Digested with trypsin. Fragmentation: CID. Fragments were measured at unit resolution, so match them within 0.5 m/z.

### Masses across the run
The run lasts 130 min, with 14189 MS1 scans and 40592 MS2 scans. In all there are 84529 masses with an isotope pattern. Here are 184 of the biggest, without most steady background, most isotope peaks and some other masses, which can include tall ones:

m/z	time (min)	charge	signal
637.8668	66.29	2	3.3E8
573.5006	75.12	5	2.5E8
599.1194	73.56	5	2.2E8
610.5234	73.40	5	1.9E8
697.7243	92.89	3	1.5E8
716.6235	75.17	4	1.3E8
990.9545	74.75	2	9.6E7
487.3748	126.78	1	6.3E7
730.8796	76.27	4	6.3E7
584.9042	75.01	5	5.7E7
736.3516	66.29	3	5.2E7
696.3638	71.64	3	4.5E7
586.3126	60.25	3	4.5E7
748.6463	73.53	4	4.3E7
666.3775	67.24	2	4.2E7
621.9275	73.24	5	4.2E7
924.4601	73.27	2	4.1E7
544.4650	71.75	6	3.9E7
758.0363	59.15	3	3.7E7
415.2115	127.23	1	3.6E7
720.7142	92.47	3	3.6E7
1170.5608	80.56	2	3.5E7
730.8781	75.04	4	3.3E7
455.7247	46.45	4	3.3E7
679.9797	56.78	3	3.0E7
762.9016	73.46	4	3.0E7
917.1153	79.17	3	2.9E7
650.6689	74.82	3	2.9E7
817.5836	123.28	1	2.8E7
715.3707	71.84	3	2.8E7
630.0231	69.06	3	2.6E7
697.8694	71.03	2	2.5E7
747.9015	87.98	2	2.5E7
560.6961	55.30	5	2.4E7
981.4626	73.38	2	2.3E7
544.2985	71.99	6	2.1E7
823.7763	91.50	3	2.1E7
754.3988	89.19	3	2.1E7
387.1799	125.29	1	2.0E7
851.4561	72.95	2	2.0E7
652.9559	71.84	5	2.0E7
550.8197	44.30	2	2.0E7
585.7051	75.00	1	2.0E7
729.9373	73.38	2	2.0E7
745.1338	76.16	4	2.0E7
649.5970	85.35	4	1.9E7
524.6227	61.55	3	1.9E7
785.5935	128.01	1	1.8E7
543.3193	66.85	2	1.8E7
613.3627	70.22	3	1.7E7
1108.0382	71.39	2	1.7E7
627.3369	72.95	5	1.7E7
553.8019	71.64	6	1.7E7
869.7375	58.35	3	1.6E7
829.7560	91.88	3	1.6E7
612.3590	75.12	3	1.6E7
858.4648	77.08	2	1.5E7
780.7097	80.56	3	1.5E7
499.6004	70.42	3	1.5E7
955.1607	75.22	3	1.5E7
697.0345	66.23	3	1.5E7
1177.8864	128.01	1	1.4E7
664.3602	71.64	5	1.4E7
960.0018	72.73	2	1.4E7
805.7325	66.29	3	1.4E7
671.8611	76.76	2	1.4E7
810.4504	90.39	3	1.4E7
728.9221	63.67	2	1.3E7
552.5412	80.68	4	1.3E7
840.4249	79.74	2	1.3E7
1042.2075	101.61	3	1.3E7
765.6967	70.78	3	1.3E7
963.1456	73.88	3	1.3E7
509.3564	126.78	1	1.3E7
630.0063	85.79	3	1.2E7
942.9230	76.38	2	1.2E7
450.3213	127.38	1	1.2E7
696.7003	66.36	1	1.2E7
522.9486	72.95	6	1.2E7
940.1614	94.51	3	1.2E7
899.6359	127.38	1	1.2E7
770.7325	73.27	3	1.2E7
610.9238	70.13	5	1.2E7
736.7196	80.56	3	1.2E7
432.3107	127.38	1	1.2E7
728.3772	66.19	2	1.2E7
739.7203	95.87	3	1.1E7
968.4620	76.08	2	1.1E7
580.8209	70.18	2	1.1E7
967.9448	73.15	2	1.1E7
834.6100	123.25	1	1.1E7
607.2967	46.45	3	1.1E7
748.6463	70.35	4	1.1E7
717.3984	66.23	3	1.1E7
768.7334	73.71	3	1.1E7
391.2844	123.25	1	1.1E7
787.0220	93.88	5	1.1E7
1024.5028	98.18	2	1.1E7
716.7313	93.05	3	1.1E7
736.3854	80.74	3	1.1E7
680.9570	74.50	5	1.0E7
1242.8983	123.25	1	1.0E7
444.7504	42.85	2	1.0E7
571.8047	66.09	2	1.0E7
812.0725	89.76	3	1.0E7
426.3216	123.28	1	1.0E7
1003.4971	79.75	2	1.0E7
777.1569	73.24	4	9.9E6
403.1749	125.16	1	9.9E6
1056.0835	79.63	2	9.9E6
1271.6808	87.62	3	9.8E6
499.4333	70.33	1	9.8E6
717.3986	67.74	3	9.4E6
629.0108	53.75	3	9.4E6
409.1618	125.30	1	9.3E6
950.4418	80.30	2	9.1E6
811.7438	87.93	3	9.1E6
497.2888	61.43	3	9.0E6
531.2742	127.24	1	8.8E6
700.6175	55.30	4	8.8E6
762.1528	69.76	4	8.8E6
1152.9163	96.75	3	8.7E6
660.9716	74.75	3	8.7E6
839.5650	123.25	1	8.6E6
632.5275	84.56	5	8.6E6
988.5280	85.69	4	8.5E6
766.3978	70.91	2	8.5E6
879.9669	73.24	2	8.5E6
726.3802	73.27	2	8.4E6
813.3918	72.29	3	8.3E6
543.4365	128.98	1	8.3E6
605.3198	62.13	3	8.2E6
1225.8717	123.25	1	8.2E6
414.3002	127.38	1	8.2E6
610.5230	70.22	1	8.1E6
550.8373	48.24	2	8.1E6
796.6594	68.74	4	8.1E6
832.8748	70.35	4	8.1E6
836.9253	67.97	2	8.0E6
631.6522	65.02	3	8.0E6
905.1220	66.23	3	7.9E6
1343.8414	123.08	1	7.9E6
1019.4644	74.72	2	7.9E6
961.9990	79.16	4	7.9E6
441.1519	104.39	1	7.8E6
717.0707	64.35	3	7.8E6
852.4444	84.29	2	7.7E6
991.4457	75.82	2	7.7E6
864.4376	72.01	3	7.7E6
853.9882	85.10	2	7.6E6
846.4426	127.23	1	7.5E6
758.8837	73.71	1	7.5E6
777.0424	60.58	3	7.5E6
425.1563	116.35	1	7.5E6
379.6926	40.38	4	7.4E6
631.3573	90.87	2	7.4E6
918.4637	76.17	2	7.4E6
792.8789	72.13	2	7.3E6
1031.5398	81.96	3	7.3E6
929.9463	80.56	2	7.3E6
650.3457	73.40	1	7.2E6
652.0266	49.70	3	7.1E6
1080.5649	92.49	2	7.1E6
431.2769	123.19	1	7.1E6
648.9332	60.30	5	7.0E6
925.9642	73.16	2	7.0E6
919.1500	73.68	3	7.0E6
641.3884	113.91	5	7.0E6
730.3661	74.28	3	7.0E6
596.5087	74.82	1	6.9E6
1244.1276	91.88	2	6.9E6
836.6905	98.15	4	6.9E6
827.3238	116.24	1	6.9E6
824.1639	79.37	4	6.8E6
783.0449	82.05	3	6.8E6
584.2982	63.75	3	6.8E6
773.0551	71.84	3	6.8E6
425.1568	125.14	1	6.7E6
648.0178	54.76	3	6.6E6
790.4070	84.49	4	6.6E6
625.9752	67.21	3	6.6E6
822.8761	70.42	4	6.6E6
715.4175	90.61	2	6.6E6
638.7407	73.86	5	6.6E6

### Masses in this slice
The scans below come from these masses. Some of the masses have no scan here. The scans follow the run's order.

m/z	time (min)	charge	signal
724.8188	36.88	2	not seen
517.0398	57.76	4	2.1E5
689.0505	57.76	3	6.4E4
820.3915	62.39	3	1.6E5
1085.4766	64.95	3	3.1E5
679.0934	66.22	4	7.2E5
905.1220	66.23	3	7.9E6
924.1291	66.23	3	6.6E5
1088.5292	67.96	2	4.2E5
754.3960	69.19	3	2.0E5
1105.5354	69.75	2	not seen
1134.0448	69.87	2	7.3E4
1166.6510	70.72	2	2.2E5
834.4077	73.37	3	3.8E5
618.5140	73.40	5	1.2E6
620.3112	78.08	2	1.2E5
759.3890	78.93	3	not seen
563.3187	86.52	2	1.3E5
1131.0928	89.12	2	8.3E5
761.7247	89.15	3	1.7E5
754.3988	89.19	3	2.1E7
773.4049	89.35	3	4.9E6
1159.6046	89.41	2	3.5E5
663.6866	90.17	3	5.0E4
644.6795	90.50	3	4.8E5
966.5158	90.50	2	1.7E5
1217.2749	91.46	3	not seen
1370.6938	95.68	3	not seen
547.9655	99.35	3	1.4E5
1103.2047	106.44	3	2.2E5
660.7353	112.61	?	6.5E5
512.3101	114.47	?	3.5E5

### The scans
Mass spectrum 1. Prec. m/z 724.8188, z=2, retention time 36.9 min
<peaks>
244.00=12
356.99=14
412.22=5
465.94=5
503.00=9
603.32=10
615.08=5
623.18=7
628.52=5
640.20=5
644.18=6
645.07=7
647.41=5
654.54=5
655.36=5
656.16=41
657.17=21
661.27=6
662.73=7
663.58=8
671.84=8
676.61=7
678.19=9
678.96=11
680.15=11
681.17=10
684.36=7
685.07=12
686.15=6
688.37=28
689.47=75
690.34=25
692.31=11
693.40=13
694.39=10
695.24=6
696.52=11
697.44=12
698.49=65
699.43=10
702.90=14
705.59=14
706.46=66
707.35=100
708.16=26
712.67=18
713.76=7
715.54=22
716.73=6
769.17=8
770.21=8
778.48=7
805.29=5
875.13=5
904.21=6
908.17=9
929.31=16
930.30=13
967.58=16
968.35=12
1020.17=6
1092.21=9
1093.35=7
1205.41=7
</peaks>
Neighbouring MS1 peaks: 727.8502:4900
Call: GE[Carbamidomethyl]LYC[Carbamidomethyl]LPC[Carbamidomethyl]HDK
ID confidence: 0.20
Lower-ranked matches: [Carbamidomethyl]-GELYC[Carbamidomethyl]LPC[Carbamidomethyl]HDK (confidence 0.15)
Annotated peaks, taking the likeliest candidate: 244.00 (b2) | 356.99 (b3) | 603.32 (y9++) | 656.16 (y5) | 657.17 (y5 M+1) | 680.15 (b5) | 715.54 (parent-H2O++) | 769.17 (y6) | 929.31 (y7) | 1092.21 (y8) | 1093.35 (y8 M+1) | 1205.41 (y9)

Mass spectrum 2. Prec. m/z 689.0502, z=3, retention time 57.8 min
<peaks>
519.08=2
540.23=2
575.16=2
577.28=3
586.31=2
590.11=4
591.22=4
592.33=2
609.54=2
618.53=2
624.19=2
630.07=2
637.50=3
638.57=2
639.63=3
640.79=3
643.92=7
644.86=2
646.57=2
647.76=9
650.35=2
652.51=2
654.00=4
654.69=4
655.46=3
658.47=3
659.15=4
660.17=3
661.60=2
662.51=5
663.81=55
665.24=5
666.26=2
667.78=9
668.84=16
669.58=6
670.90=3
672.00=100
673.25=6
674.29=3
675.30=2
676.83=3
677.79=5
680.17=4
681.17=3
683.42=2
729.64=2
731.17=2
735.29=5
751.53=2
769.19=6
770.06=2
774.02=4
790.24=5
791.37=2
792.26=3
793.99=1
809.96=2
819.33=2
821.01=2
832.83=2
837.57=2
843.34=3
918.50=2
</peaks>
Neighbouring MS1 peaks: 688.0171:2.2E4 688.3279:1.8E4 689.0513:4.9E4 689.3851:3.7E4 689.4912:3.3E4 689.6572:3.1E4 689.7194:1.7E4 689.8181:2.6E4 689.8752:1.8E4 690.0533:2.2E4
Call: LRASFSKPLFQTVAAIC[Carbamidomethyl]R
ID confidence: 0.90
Lower-ranked matches: none in contention
Annotated peaks: 590.11 (y5)

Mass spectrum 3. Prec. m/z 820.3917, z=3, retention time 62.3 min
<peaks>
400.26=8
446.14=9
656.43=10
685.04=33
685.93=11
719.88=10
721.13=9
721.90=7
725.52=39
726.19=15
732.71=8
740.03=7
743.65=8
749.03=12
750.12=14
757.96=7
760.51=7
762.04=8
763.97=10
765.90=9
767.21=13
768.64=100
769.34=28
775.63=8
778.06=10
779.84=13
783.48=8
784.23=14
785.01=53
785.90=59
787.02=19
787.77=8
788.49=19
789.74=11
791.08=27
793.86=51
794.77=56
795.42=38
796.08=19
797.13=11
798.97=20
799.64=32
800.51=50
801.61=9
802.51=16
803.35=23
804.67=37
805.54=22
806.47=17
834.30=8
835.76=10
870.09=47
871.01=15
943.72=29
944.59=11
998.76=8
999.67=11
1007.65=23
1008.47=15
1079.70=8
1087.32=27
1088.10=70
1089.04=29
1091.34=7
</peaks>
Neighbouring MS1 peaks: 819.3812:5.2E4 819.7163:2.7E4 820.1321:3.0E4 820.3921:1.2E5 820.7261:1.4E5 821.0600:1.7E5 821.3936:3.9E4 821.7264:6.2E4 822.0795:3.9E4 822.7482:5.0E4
Call: VWC[Carbamidomethyl]QFLQEGC[Carbamidomethyl]HPLVTSAVD[Carbamidomethyl]R
ID confidence: 0.40
Lower-ranked matches: VWC[Carbamidomethyl]QFLQEGC[Carbamidomethyl]H[Carbamidomethyl]PLVTSAVDR (confidence 0.20)
Annotated peaks, taking the likeliest candidate: 446.14 (y3 or b3) | 656.43 (y11++) | 685.04 (y12++) | 721.13 (b5) | 725.52 (y18+++) | 804.67 (y7) | 805.54 (y7 M+1) | 834.30 (b6) | 870.09 (y15++) | 943.72 (y16++) | 1007.65 (y17++ or b17++) | 1091.34 (b8)

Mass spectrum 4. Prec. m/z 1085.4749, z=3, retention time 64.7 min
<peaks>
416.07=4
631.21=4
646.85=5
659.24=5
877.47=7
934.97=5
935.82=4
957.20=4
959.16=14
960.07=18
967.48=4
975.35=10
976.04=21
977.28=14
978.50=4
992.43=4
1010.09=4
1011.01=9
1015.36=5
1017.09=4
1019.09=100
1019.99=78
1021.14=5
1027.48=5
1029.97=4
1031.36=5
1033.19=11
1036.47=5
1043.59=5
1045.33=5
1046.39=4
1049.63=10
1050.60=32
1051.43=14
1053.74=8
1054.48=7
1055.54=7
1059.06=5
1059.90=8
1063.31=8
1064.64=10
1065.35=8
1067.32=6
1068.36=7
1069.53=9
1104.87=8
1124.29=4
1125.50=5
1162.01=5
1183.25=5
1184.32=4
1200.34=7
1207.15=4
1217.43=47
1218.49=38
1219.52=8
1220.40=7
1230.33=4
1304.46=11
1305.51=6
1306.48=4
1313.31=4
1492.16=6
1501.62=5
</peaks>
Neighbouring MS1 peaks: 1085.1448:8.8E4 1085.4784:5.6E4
Call: GVN[Deamidated]SC[Carbamidomethyl]QQC[Carbamidomethyl]LAVSPVC[Carbamidomethyl]AWC[Carbamidomethyl]SDETLSQGSPR
ID confidence: 0.45
Lower-ranked matches: GVNSC[Carbamidomethyl]Q[Deamidated]QC[Carbamidomethyl]LAVSPVC[Carbamidomethyl]AWC[Carbamidomethyl]SDETLSQGSPR (confidence 0.15)
Annotated peaks, taking the likeliest candidate: 631.21 (y6) | 877.47 (y15++) | 960.07 (b17++) | 975.35 (y17++) | 1019.09 (y18++) | 1304.46 (y23++) | 1501.62 (b14)

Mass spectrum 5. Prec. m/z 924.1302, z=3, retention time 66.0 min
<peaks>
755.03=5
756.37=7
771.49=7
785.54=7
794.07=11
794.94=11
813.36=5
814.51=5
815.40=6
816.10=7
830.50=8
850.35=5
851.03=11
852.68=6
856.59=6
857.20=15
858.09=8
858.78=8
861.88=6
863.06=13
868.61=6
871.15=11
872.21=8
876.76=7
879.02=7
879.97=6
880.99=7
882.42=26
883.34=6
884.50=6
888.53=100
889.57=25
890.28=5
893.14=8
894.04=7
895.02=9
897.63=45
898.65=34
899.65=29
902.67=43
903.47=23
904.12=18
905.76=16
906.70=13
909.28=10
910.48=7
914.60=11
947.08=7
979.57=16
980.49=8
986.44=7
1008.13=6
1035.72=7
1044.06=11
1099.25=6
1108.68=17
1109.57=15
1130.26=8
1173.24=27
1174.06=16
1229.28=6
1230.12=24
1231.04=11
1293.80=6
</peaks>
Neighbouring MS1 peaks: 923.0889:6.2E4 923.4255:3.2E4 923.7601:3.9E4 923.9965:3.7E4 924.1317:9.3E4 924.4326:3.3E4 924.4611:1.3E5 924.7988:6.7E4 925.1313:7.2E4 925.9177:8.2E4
Call: IAQLEEELEEEQGNTELIND[Carbamidomethyl]RLK
ID confidence: 0.20
Lower-ranked matches: IAQLEEELEEEQGNTE[Carbamidomethyl]LINDRLK (confidence 0.05)
Annotated peaks, taking the likeliest candidate: 794.07 (y13++) | 813.36 (b7) | 815.40 (y6) | 863.06 (y21+++) | 979.57 (y16++) | 1044.06 (y17++) | 1108.68 (y18++) | 1173.24 (y19++) | 1293.80 (y21++)

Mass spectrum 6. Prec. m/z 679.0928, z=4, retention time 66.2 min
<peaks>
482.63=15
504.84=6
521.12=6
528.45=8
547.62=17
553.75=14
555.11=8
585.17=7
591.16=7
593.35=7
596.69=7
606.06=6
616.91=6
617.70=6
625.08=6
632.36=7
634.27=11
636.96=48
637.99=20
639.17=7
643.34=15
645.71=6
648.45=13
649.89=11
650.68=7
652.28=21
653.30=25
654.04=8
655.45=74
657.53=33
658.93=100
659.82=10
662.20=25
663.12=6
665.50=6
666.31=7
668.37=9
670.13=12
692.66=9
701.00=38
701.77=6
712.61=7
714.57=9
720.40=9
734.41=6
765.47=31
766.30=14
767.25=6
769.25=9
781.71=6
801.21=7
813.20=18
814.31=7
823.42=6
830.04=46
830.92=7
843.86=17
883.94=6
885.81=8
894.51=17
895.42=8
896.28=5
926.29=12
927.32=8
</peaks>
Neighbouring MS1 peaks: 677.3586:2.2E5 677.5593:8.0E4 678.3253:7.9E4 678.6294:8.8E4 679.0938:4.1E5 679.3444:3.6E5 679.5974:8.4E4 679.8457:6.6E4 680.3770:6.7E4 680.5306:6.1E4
Call: IAQLEEELEEEQGNTELINDRLK
ID confidence: 0.90
Lower-ranked matches: none in contention
Annotated peaks: 636.96 (y11++) | 648.45 (b11-H2O++) | 657.53 (b11++) | 701.00 (y12++) | 765.47 (y13++) | 813.20 (b7) | 814.31 (b7 M+1) | 830.04 (y14++) | 894.51 (y15++) | 926.29 (b8) | 927.32 (b8 M+1)

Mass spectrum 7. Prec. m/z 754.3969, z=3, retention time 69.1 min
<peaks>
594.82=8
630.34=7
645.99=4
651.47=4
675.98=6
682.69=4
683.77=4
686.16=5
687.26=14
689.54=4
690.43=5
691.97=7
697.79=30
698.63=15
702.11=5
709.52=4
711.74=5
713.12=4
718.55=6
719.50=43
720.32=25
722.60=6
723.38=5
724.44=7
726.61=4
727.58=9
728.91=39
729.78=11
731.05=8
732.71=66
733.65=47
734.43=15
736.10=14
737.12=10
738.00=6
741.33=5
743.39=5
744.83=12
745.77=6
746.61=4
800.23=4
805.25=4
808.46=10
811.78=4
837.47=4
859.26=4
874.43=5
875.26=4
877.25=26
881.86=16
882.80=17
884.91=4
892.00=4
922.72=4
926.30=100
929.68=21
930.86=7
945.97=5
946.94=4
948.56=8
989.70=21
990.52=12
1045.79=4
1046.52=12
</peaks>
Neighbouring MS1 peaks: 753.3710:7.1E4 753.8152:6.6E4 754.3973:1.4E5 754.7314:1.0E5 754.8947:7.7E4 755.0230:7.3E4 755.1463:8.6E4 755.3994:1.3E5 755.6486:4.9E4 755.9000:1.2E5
Call: AVLSQFQADLDNLEKEITAR
ID confidence: 0.90
Lower-ranked matches: none in contention
Annotated peaks: 697.79 (y18+++) | 744.83 (y13++) | 808.46 (y14++) | 881.86 (y15++) | 989.70 (y17++) | 1046.52 (y18++)

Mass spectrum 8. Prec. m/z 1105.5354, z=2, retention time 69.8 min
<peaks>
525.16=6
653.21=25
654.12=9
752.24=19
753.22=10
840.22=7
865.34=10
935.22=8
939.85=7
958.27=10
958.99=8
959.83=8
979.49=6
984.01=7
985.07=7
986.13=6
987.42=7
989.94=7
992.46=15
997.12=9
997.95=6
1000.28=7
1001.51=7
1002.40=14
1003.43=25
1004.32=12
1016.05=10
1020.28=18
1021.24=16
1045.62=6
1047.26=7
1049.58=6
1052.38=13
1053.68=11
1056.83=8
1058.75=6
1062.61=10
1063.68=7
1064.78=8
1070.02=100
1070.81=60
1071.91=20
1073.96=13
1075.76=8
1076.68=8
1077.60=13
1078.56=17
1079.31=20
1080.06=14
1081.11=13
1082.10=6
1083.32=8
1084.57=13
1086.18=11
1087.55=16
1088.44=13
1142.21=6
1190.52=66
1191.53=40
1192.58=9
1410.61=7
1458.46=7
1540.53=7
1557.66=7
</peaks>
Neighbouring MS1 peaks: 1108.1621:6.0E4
Call: GAVDIDDNGYPDLIVGAYGASK
ID confidence: 0.90
Lower-ranked matches: none in contention
Annotated peaks: 525.16 (y5) | 653.21 (y7) | 654.12 (y7 M+1) | 752.24 (y8) | 753.22 (y8 M+1) | 840.22 (b9-NH3) | 865.34 (y9) | 992.46 (a10 or y19++) | 1002.40 (b10-H2O) | 1003.43 (b10-NH3) | 1004.32 (b10-NH3 M+1) | 1020.28 (b10) | 1190.52 (y12) | 1191.53 (y12 M+1) | 1410.61 (y14) | 1458.46 (b14) | 1540.53 (b15-NH3) | 1557.66 (b15)

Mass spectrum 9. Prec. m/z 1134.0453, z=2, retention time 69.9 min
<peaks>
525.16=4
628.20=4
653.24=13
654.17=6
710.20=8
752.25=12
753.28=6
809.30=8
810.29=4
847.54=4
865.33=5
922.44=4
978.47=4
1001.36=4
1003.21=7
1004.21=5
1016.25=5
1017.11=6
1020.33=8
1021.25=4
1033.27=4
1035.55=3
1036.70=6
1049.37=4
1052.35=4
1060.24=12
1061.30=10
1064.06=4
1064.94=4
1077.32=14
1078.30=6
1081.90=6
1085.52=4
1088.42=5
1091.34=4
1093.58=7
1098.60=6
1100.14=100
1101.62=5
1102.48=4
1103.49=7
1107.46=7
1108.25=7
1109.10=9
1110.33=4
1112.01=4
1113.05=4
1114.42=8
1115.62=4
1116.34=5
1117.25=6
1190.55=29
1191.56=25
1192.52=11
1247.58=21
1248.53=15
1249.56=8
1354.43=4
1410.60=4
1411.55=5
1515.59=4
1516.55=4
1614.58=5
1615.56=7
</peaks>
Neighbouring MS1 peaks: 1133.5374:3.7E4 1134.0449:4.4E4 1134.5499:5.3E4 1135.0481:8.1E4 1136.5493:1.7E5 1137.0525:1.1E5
Call: [Carbamidomethyl]-GAVDIDDNGYPDLIVGAYGASK
ID confidence: 0.30
Lower-ranked matches: none in contention
Annotated peaks: 525.16 (y5) | 628.20 (b6) | 653.24 (y7) | 654.17 (y7 M+1) | 752.25 (y8) | 753.28 (y8 M+1) | 847.54 (y9-H2O) | 865.33 (y9) | 978.47 (y10) | 1049.37 (a10) | 1060.24 (b10-NH3) | 1061.30 (b10-NH3 M+1) | 1077.32 (b10) | 1078.30 (b10 M+1) | 1093.58 (y11) | 1190.55 (y12) | 1191.56 (y12 M+1) | 1410.60 (y14) | 1515.59 (b14) | 1516.55 (b14 M+1) | 1614.58 (b15)

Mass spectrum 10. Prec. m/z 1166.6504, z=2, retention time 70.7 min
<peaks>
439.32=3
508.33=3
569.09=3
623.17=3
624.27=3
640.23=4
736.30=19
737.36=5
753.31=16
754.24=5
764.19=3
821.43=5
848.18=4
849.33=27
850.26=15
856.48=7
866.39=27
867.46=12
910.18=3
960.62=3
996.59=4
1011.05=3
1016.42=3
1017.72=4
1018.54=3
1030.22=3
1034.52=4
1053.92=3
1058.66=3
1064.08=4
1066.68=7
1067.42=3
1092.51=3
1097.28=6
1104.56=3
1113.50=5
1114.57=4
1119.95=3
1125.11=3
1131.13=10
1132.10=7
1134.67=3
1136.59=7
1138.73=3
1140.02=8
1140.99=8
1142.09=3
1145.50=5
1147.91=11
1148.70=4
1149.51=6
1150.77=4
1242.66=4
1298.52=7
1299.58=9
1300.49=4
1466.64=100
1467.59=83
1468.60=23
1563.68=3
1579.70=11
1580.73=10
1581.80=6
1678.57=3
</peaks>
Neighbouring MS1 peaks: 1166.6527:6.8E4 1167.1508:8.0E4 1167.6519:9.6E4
Call: LIANLEVIPAGPQC[Carbamidomethyl]PTVEVIAK
ID confidence: 0.90
Lower-ranked matches: none in contention
Annotated peaks: 508.33 (b5-NH3) | 640.23 (y6-H2O) | 736.30 (b7-NH3) | 737.36 (b7-NH3 M+1) | 753.31 (b7) | 754.24 (b7 M+1) | 849.33 (b8-NH3) | 850.26 (b8-NH3 M+1) | 856.48 (y8) | 866.39 (b8) | 867.46 (b8 M+1) | 1034.52 (b10) | 1298.52 (y12) | 1299.58 (b13-NH3) | 1300.49 (b13-NH3 M+1) | 1466.64 (y14) | 1467.59 (y14 M+1) | 1579.70 (y15) | 1580.73 (y15 M+1)

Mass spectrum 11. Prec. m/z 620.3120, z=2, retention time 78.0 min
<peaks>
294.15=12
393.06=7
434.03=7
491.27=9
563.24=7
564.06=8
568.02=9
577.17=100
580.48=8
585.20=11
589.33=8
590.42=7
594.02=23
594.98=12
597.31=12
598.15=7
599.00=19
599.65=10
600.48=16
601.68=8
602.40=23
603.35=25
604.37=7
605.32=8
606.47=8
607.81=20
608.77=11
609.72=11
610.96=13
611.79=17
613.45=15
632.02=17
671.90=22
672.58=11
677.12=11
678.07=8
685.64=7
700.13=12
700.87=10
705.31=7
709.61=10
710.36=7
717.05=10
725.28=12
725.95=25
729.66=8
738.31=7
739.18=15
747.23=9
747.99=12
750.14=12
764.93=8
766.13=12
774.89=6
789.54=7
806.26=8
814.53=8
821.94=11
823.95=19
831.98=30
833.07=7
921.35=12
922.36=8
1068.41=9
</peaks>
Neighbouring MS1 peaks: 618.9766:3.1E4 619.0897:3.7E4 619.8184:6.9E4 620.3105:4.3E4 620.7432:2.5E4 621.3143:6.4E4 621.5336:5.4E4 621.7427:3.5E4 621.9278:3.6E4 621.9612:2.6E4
Call: [Carbamidomethyl]-GGFDWNLVFK
ID confidence: 0.35
Lower-ranked matches: none in contention
Annotated peaks: 294.15 (y2) | 393.06 (y3) | 434.03 (b4) | 563.24 (y9++) | 789.54 (y6-NH3) | 806.26 (y6) | 921.35 (y7) | 922.36 (y7 M+1) | 1068.41 (y8)

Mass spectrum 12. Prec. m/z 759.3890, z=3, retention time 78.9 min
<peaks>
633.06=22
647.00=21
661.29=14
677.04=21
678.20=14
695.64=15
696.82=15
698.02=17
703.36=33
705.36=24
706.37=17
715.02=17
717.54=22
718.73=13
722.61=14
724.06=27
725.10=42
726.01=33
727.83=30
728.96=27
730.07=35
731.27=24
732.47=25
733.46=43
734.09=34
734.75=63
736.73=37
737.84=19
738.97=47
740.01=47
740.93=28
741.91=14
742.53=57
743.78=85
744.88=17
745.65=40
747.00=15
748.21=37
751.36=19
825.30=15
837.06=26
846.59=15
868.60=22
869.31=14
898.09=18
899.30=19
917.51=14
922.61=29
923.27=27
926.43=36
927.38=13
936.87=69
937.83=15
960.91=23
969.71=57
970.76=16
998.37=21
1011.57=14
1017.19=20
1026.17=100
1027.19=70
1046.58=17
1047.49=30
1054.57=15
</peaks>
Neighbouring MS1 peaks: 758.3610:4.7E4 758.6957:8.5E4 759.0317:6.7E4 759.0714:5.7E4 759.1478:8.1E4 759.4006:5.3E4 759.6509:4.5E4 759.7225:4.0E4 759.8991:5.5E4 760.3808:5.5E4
Call: no confident match

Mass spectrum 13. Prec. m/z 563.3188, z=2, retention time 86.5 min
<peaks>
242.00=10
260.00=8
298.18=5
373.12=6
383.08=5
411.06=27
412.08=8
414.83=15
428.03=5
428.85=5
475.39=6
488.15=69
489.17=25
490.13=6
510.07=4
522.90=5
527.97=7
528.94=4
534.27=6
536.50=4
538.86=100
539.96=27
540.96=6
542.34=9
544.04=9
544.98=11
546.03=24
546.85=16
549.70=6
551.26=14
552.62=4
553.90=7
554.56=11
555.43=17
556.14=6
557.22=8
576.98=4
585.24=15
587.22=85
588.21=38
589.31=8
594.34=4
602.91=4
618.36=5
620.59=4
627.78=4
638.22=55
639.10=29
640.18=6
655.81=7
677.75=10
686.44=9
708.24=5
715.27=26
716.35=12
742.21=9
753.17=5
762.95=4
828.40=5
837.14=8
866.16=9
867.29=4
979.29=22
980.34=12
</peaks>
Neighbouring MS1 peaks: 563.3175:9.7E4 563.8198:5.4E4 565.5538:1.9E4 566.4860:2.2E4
Call: [Gln->pyro-Glu]-QWLQVDLLK
ID confidence: 0.99
Lower-ranked matches: none in contention
Annotated peaks: 242.00 (y2-H2O) | 260.00 (y2) | 373.12 (y3) | 383.08 (a3) | 411.06 (b3) | 412.08 (b3 M+1) | 414.83 (y7++) | 488.15 (y4) | 489.17 (y4 M+1) | 587.22 (y5) | 588.21 (y5 M+1) | 638.22 (b5) | 639.10 (b5 M+1) | 715.27 (y6) | 716.35 (y6 M+1) | 753.17 (b6) | 828.40 (y7) | 866.16 (b7) | 867.29 (b7 M+1) | 979.29 (b8) | 980.34 (b8 M+1)

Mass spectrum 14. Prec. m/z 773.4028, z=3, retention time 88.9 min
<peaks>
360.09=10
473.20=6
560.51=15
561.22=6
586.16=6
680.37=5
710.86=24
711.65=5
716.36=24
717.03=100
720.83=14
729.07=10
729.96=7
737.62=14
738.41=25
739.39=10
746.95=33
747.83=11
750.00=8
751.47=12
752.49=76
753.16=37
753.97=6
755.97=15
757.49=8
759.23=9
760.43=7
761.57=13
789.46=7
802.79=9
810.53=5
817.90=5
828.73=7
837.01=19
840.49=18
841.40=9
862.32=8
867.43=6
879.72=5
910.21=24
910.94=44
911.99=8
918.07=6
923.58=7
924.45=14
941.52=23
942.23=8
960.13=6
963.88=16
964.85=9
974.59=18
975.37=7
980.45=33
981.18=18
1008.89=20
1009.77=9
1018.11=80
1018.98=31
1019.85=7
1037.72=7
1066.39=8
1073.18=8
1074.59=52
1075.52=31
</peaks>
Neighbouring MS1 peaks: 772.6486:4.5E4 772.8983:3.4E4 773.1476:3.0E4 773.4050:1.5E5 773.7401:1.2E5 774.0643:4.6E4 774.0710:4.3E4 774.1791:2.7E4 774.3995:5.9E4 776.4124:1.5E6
Call: AVLSQFQADLD[Carbamidomethyl]NLEKEITAR
ID confidence: 0.20
Lower-ranked matches: AVLSQFQAD[Carbamidomethyl]LDNLEKEITAR (confidence 0.10); AVLSQFQADLDNLE[Carbamidomethyl]KEITAR (confidence 0.05)
Annotated peaks, taking the likeliest candidate: 717.03 (y18+++) | 737.62 (y12++) | 750.00 (y19+++) | 837.01 (y14++) | 910.94 (y15++) | 941.52 (y8-H2O) | 974.59 (y16++) | 1018.11 (y17++) | 1074.59 (y18++)

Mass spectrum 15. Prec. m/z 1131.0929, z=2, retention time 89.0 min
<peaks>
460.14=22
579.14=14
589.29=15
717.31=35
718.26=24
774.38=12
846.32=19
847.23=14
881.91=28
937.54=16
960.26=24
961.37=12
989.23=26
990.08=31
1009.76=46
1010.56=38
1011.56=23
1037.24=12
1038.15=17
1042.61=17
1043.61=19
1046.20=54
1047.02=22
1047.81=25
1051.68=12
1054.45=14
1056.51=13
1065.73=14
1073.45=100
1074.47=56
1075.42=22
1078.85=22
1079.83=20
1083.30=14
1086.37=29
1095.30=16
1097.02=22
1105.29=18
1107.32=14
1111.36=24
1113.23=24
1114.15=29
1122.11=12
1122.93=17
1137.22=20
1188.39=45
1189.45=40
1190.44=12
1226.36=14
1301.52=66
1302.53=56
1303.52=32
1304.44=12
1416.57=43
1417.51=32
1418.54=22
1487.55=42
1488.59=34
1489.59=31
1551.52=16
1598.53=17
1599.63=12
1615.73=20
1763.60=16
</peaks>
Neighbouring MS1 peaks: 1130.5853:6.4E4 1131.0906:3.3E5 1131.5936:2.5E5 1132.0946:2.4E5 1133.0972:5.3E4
Call: AVLSQFQADLDNLEKEITAR
ID confidence: 0.99
Lower-ranked matches: none in contention
Annotated peaks: 460.14 (y4) | 589.29 (y5) | 717.31 (y6) | 774.38 (b7) | 846.32 (y7) | 881.91 (y15++) | 960.26 (b9) | 961.37 (b9 M+1) | 1046.20 (y18++) | 1056.51 (y9-NH3 or b10-NH3) | 1073.45 (y9 or b10) | 1122.11 (parent-H2O++) | 1188.39 (y10 or b11) | 1301.52 (y11) | 1416.57 (y12) | 1417.51 (y12 M+1) | 1487.55 (y13) | 1488.59 (y13 M+1) | 1615.73 (y14)

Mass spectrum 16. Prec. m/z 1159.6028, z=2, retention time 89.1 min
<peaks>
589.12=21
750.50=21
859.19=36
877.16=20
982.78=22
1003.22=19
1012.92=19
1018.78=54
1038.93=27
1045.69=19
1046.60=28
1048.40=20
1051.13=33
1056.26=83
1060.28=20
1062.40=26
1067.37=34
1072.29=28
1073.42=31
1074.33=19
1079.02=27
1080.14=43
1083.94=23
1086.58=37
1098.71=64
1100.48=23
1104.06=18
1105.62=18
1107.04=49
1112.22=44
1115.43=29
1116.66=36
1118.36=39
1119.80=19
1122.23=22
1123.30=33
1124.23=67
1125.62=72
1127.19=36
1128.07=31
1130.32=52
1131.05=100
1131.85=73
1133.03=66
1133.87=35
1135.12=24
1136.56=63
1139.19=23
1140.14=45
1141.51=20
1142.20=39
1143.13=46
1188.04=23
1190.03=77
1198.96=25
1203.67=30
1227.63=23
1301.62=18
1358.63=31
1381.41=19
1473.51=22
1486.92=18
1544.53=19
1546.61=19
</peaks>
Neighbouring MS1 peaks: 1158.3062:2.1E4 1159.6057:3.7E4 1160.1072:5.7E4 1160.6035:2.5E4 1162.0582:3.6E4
Call: AVLSQFQADLDNLE[Carbamidomethyl]KEITAR
ID confidence: 0.15
Lower-ranked matches: AVLSQFQAD[Carbamidomethyl]LDNLEKEITAR (confidence 0.10); AVLSQFQADLDNLEK[Carbamidomethyl]EITAR (confidence 0.05)
Annotated peaks, taking the likeliest candidate: 589.12 (y5) | 1073.42 (b10) | 1074.33 (b10 M+1) | 1124.23 (y19++) | 1227.63 (y10-H2O) | 1358.63 (y11) | 1473.51 (y12)

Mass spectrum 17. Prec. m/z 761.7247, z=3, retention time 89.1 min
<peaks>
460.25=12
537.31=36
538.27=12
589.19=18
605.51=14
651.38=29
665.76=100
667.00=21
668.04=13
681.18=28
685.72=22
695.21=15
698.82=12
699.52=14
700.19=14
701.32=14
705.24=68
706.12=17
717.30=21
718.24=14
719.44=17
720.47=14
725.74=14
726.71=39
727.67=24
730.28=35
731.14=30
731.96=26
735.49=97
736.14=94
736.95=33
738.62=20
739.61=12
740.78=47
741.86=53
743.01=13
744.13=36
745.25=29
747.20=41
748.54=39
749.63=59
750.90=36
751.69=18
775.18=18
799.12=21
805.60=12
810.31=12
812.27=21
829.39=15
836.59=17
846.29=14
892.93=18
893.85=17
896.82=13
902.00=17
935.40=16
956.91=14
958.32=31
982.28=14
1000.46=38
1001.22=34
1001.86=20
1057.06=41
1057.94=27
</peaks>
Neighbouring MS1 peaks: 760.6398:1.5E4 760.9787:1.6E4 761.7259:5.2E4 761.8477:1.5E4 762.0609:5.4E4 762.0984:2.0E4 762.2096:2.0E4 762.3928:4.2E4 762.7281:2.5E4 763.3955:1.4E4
Call: not identified

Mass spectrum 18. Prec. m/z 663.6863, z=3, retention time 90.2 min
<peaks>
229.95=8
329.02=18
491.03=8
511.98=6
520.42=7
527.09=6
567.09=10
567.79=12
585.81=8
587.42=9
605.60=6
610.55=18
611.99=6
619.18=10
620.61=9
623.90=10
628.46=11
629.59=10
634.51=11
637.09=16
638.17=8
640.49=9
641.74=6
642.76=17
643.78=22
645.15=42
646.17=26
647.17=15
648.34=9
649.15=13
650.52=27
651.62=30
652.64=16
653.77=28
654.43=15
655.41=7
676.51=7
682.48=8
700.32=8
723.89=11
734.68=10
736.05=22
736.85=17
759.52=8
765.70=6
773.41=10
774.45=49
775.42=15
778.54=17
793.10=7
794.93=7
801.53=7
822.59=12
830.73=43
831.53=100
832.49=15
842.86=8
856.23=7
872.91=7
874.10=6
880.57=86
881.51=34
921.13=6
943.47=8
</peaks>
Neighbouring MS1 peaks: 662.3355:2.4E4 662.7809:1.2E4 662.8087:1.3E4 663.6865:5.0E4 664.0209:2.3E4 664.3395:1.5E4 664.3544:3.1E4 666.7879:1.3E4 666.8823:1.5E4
Call: NDVLTLLSSINK[Carbamidomethyl]DWWK
ID confidence: 0.45
Lower-ranked matches: NDVLTLLSSINKD[Carbamidomethyl]WWK (confidence 0.30)
Annotated peaks, taking the likeliest candidate: 229.95 (b2) | 329.02 (b3) | 585.81 (b11++) | 723.89 (y11++) | 736.05 (b13++) | 774.45 (y12++) | 801.53 (y5-H2O) | 830.73 (y13++) | 880.57 (y14++) | 943.47 (b9)

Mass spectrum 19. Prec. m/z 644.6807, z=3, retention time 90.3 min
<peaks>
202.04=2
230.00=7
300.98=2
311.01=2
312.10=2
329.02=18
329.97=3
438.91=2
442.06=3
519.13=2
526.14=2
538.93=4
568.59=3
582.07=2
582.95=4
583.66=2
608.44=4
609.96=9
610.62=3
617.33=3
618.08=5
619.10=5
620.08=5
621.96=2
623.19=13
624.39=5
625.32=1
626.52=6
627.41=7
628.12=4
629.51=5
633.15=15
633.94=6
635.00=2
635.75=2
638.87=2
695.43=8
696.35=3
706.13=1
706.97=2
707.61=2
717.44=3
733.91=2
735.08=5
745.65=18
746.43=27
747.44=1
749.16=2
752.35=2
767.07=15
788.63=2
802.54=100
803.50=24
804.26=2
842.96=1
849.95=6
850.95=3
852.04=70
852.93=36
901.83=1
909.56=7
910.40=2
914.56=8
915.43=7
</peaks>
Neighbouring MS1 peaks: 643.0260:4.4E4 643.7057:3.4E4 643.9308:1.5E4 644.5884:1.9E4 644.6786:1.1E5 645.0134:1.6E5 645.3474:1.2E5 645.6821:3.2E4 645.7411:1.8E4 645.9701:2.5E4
Call: NDVLTLLSSINKDWWK
ID confidence: 0.99
Lower-ranked matches: none in contention
Annotated peaks: 230.00 (b2) | 312.10 (b3-NH3) | 329.02 (b3) | 442.06 (b4) | 538.93 (y8++) | 695.43 (y11++) | 745.65 (y12++) | 802.54 (y13++) | 852.04 (y14++) | 909.56 (y15++)

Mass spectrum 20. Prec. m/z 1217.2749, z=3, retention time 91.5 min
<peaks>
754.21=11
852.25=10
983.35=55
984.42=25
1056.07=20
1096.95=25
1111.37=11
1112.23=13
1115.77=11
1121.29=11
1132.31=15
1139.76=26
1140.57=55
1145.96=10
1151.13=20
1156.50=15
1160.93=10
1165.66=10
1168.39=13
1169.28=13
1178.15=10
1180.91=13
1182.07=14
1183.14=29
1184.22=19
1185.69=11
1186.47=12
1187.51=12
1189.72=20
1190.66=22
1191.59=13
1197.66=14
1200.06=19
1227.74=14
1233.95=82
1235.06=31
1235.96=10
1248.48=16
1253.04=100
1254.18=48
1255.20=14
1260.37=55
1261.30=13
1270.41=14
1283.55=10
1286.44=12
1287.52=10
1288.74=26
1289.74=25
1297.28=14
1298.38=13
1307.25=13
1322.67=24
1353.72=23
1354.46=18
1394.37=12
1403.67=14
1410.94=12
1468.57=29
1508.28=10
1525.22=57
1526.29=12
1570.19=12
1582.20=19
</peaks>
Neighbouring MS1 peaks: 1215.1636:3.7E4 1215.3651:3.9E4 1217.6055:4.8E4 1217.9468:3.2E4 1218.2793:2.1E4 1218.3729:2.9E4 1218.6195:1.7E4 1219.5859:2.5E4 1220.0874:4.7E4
Call: SSIAELNNNIQSVSDTSSVTFQYLTLLKDM[Oxidation]WK via the M+1 peak
ID confidence: 0.20
Lower-ranked matches: SSIAELNNNIQSVSDTSSVTFQ[Deamidated]YLTLLKDM[Oxidation]WK (confidence 0.15); SSIAELNN[Deamidated]NIQSVSDTSSVTFQYLTLLKDM[Oxidation]WK (confidence 0.15); SSIAELNNN[Deamidated]IQSVSDTSSVTFQYLTLLKDM[Oxidation]WK (confidence 0.10)
Annotated peaks, taking the likeliest candidate: 1189.72 (y20++) | 1297.28 (y22++) | 1353.72 (y23++ or b13-NH3) | 1410.94 (y24++) | 1525.22 (y26++)

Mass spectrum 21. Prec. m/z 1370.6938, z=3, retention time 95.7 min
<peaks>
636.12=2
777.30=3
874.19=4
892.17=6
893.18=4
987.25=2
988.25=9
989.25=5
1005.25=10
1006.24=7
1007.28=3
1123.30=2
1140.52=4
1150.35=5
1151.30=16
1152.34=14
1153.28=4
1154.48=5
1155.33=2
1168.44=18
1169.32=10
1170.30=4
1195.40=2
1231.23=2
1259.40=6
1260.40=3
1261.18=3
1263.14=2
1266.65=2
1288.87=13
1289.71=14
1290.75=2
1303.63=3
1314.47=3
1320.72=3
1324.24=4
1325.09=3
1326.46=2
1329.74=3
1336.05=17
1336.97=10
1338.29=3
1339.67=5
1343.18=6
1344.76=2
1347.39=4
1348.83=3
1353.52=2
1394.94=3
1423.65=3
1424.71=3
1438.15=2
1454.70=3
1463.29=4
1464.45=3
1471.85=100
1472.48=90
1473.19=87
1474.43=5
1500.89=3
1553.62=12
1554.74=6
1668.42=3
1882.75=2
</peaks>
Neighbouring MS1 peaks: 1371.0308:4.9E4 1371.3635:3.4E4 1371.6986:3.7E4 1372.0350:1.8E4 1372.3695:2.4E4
Call: [Carbamidomethyl]-SDLFQEDLYPPTAGPDPALTAEEWLGGRDAGPLLISLK
ID confidence: 0.20
Lower-ranked matches: SD[Carbamidomethyl]LFQEDLYPPTAGPDPALTAEEWLGGRDAGPLLISLK (confidence 0.05)
Annotated peaks, taking the likeliest candidate: 777.30 (b6) | 874.19 (b7-H2O) | 892.17 (b7) | 893.18 (b7 M+1) | 987.25 (b8-H2O) | 988.25 (b8-NH3) | 989.25 (b8-NH3 M+1) | 1005.25 (b8) | 1006.24 (b8 M+1) | 1150.35 (b9-H2O) | 1151.30 (b9-NH3) | 1152.34 (b9-NH3 M+1) | 1168.44 (b9) | 1169.32 (b9 M+1) | 1288.87 (y25++) | 1324.24 (y26++) | 1471.85 (y29++) | 1553.62 (y30++) | 1882.75 (b17-H2O)

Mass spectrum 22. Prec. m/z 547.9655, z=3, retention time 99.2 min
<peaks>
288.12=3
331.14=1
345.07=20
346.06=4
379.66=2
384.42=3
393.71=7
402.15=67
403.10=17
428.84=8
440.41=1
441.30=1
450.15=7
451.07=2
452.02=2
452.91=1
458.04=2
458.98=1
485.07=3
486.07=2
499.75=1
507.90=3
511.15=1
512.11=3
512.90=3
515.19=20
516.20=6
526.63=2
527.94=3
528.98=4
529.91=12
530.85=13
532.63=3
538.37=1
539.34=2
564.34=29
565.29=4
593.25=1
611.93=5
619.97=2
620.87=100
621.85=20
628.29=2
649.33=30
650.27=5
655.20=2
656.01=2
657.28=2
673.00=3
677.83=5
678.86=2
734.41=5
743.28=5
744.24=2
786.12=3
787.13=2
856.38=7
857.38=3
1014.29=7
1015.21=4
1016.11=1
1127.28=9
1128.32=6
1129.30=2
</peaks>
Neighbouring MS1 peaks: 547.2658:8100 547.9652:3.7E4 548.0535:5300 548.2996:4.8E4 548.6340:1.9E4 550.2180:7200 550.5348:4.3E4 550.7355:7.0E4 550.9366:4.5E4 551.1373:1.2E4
Call: [Carbamidomethyl]-GDVENTILDILGGLR
ID confidence: 0.35
Lower-ranked matches: GD[Carbamidomethyl]VENTILDILGGLR (confidence 0.20); GDVE[Carbamidomethyl]NTILDILGGLR (confidence 0.05)
Annotated peaks, taking the likeliest candidate: 288.12 (y2) | 345.07 (y3) | 393.71 (b7++) | 402.15 (y4) | 403.10 (y4 M+1) | 428.84 (y8++) | 450.15 (b8++) | 458.04 (b4) | 515.19 (y5) | 516.20 (y5 M+1) | 564.34 (b10++) | 620.87 (b11++) | 628.29 (y6) | 649.33 (b12++) | 657.28 (y12++) | 673.00 (b6) | 677.83 (b13++) | 734.41 (b14++) | 743.28 (y7) | 744.24 (y7 M+1) | 786.12 (b7) | 856.38 (y8) | 857.38 (y8 M+1) | 1014.29 (b9) | 1015.21 (b9 M+1) | 1127.28 (b10) | 1128.32 (b10 M+1)

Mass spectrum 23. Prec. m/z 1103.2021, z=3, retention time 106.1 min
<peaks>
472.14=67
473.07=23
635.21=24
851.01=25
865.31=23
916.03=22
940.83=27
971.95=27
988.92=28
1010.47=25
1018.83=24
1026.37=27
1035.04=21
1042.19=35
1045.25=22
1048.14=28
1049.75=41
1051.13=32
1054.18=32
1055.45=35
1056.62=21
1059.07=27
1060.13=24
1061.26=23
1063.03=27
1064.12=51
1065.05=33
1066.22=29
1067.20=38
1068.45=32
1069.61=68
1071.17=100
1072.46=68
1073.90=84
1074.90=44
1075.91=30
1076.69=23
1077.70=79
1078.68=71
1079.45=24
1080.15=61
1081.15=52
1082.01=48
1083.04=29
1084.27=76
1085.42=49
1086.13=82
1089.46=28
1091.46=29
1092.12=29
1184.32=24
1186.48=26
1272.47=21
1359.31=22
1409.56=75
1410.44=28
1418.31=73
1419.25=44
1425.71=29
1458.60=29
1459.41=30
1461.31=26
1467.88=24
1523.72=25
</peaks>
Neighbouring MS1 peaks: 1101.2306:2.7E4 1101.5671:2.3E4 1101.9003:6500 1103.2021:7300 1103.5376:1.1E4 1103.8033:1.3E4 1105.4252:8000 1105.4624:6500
Call: AFAGDIANQLATDAVQ[Deamidated]IFGGYGFNTEYPVEK
ID confidence: 0.35
Lower-ranked matches: AFAGDIANQLATDAVQIFGGYGFN[Deamidated]TEYPVEK (confidence 0.10); AFAGDIANQLATDAVQIFGGYGFNTEYPVEK via the M+1 peak (confidence 0.10); AFAGDIAN[Deamidated]QLATDAVQIFGGYGFNTEYPVEK (confidence 0.05)
Annotated peaks, taking the likeliest candidate: 472.14 (y4) | 473.07 (y4 M+1) | 635.21 (y5) | 851.01 (b17++) | 865.31 (y7) | 1010.47 (y18++) | 1054.18 (b21-H2O++) | 1059.07 (y19-H2O++) | 1063.03 (b21++) | 1068.45 (y19++) | 1072.46 (b11) | 1091.46 (b22++) | 1272.47 (b25++)

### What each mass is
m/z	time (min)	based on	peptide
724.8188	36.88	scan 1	GE[Carbamidomethyl]LYC[Carbamidomethyl]LPC[Carbamidomethyl]HDK (only a guess)
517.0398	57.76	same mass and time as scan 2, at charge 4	LRASFSKPLFQTVAAIC[Carbamidomethyl]R
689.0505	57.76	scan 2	LRASFSKPLFQTVAAIC[Carbamidomethyl]R
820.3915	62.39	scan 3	VWC[Carbamidomethyl]QFLQEGC[Carbamidomethyl]HPLVTSAVD[Carbamidomethyl]R (only a guess)
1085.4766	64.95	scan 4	GVN[Deamidated]SC[Carbamidomethyl]QQC[Carbamidomethyl]LAVSPVC[Carbamidomethyl]AWC[Carbamidomethyl]SDETLSQGSPR (only a guess)
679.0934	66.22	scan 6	IAQLEEELEEEQGNTELINDRLK
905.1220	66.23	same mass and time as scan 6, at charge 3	IAQLEEELEEEQGNTELINDRLK
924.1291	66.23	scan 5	IAQLEEELEEEQGNTELIND[Carbamidomethyl]RLK (only a guess)
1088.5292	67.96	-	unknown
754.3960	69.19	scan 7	AVLSQFQADLDNLEKEITAR
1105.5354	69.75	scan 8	GAVDIDDNGYPDLIVGAYGASK
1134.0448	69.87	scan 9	[Carbamidomethyl]-GAVDIDDNGYPDLIVGAYGASK (only a guess)
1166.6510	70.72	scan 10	LIANLEVIPAGPQC[Carbamidomethyl]PTVEVIAK
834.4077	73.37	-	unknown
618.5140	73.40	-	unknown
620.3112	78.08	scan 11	[Carbamidomethyl]-GGFDWNLVFK (only a guess)
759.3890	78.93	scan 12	unknown
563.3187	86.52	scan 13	[Gln->pyro-Glu]-QWLQVDLLK
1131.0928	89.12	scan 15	AVLSQFQADLDNLEKEITAR
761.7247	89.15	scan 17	unknown
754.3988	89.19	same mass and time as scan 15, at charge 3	AVLSQFQADLDNLEKEITAR
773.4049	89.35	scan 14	AVLSQFQADLD[Carbamidomethyl]NLEKEITAR (only a guess)
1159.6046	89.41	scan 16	AVLSQFQADLDNLE[Carbamidomethyl]KEITAR (only a guess)
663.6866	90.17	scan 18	NDVLTLLSSINK[Carbamidomethyl]DWWK (only a guess)
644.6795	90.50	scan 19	NDVLTLLSSINKDWWK
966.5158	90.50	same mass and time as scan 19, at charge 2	NDVLTLLSSINKDWWK
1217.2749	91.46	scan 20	SSIAELNNNIQSVSDTSSVTFQYLTLLKDM[Oxidation]WK via the M+1 peak (only a guess)
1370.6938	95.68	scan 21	[Carbamidomethyl]-SDLFQEDLYPPTAGPDPALTAEEWLGGRDAGPLLISLK (only a guess)
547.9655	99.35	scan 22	[Carbamidomethyl]-GDVENTILDILGGLR (only a guess)
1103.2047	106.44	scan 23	AFAGDIANQLATDAVQ[Deamidated]IFGGYGFNTEYPVEK (only a guess)
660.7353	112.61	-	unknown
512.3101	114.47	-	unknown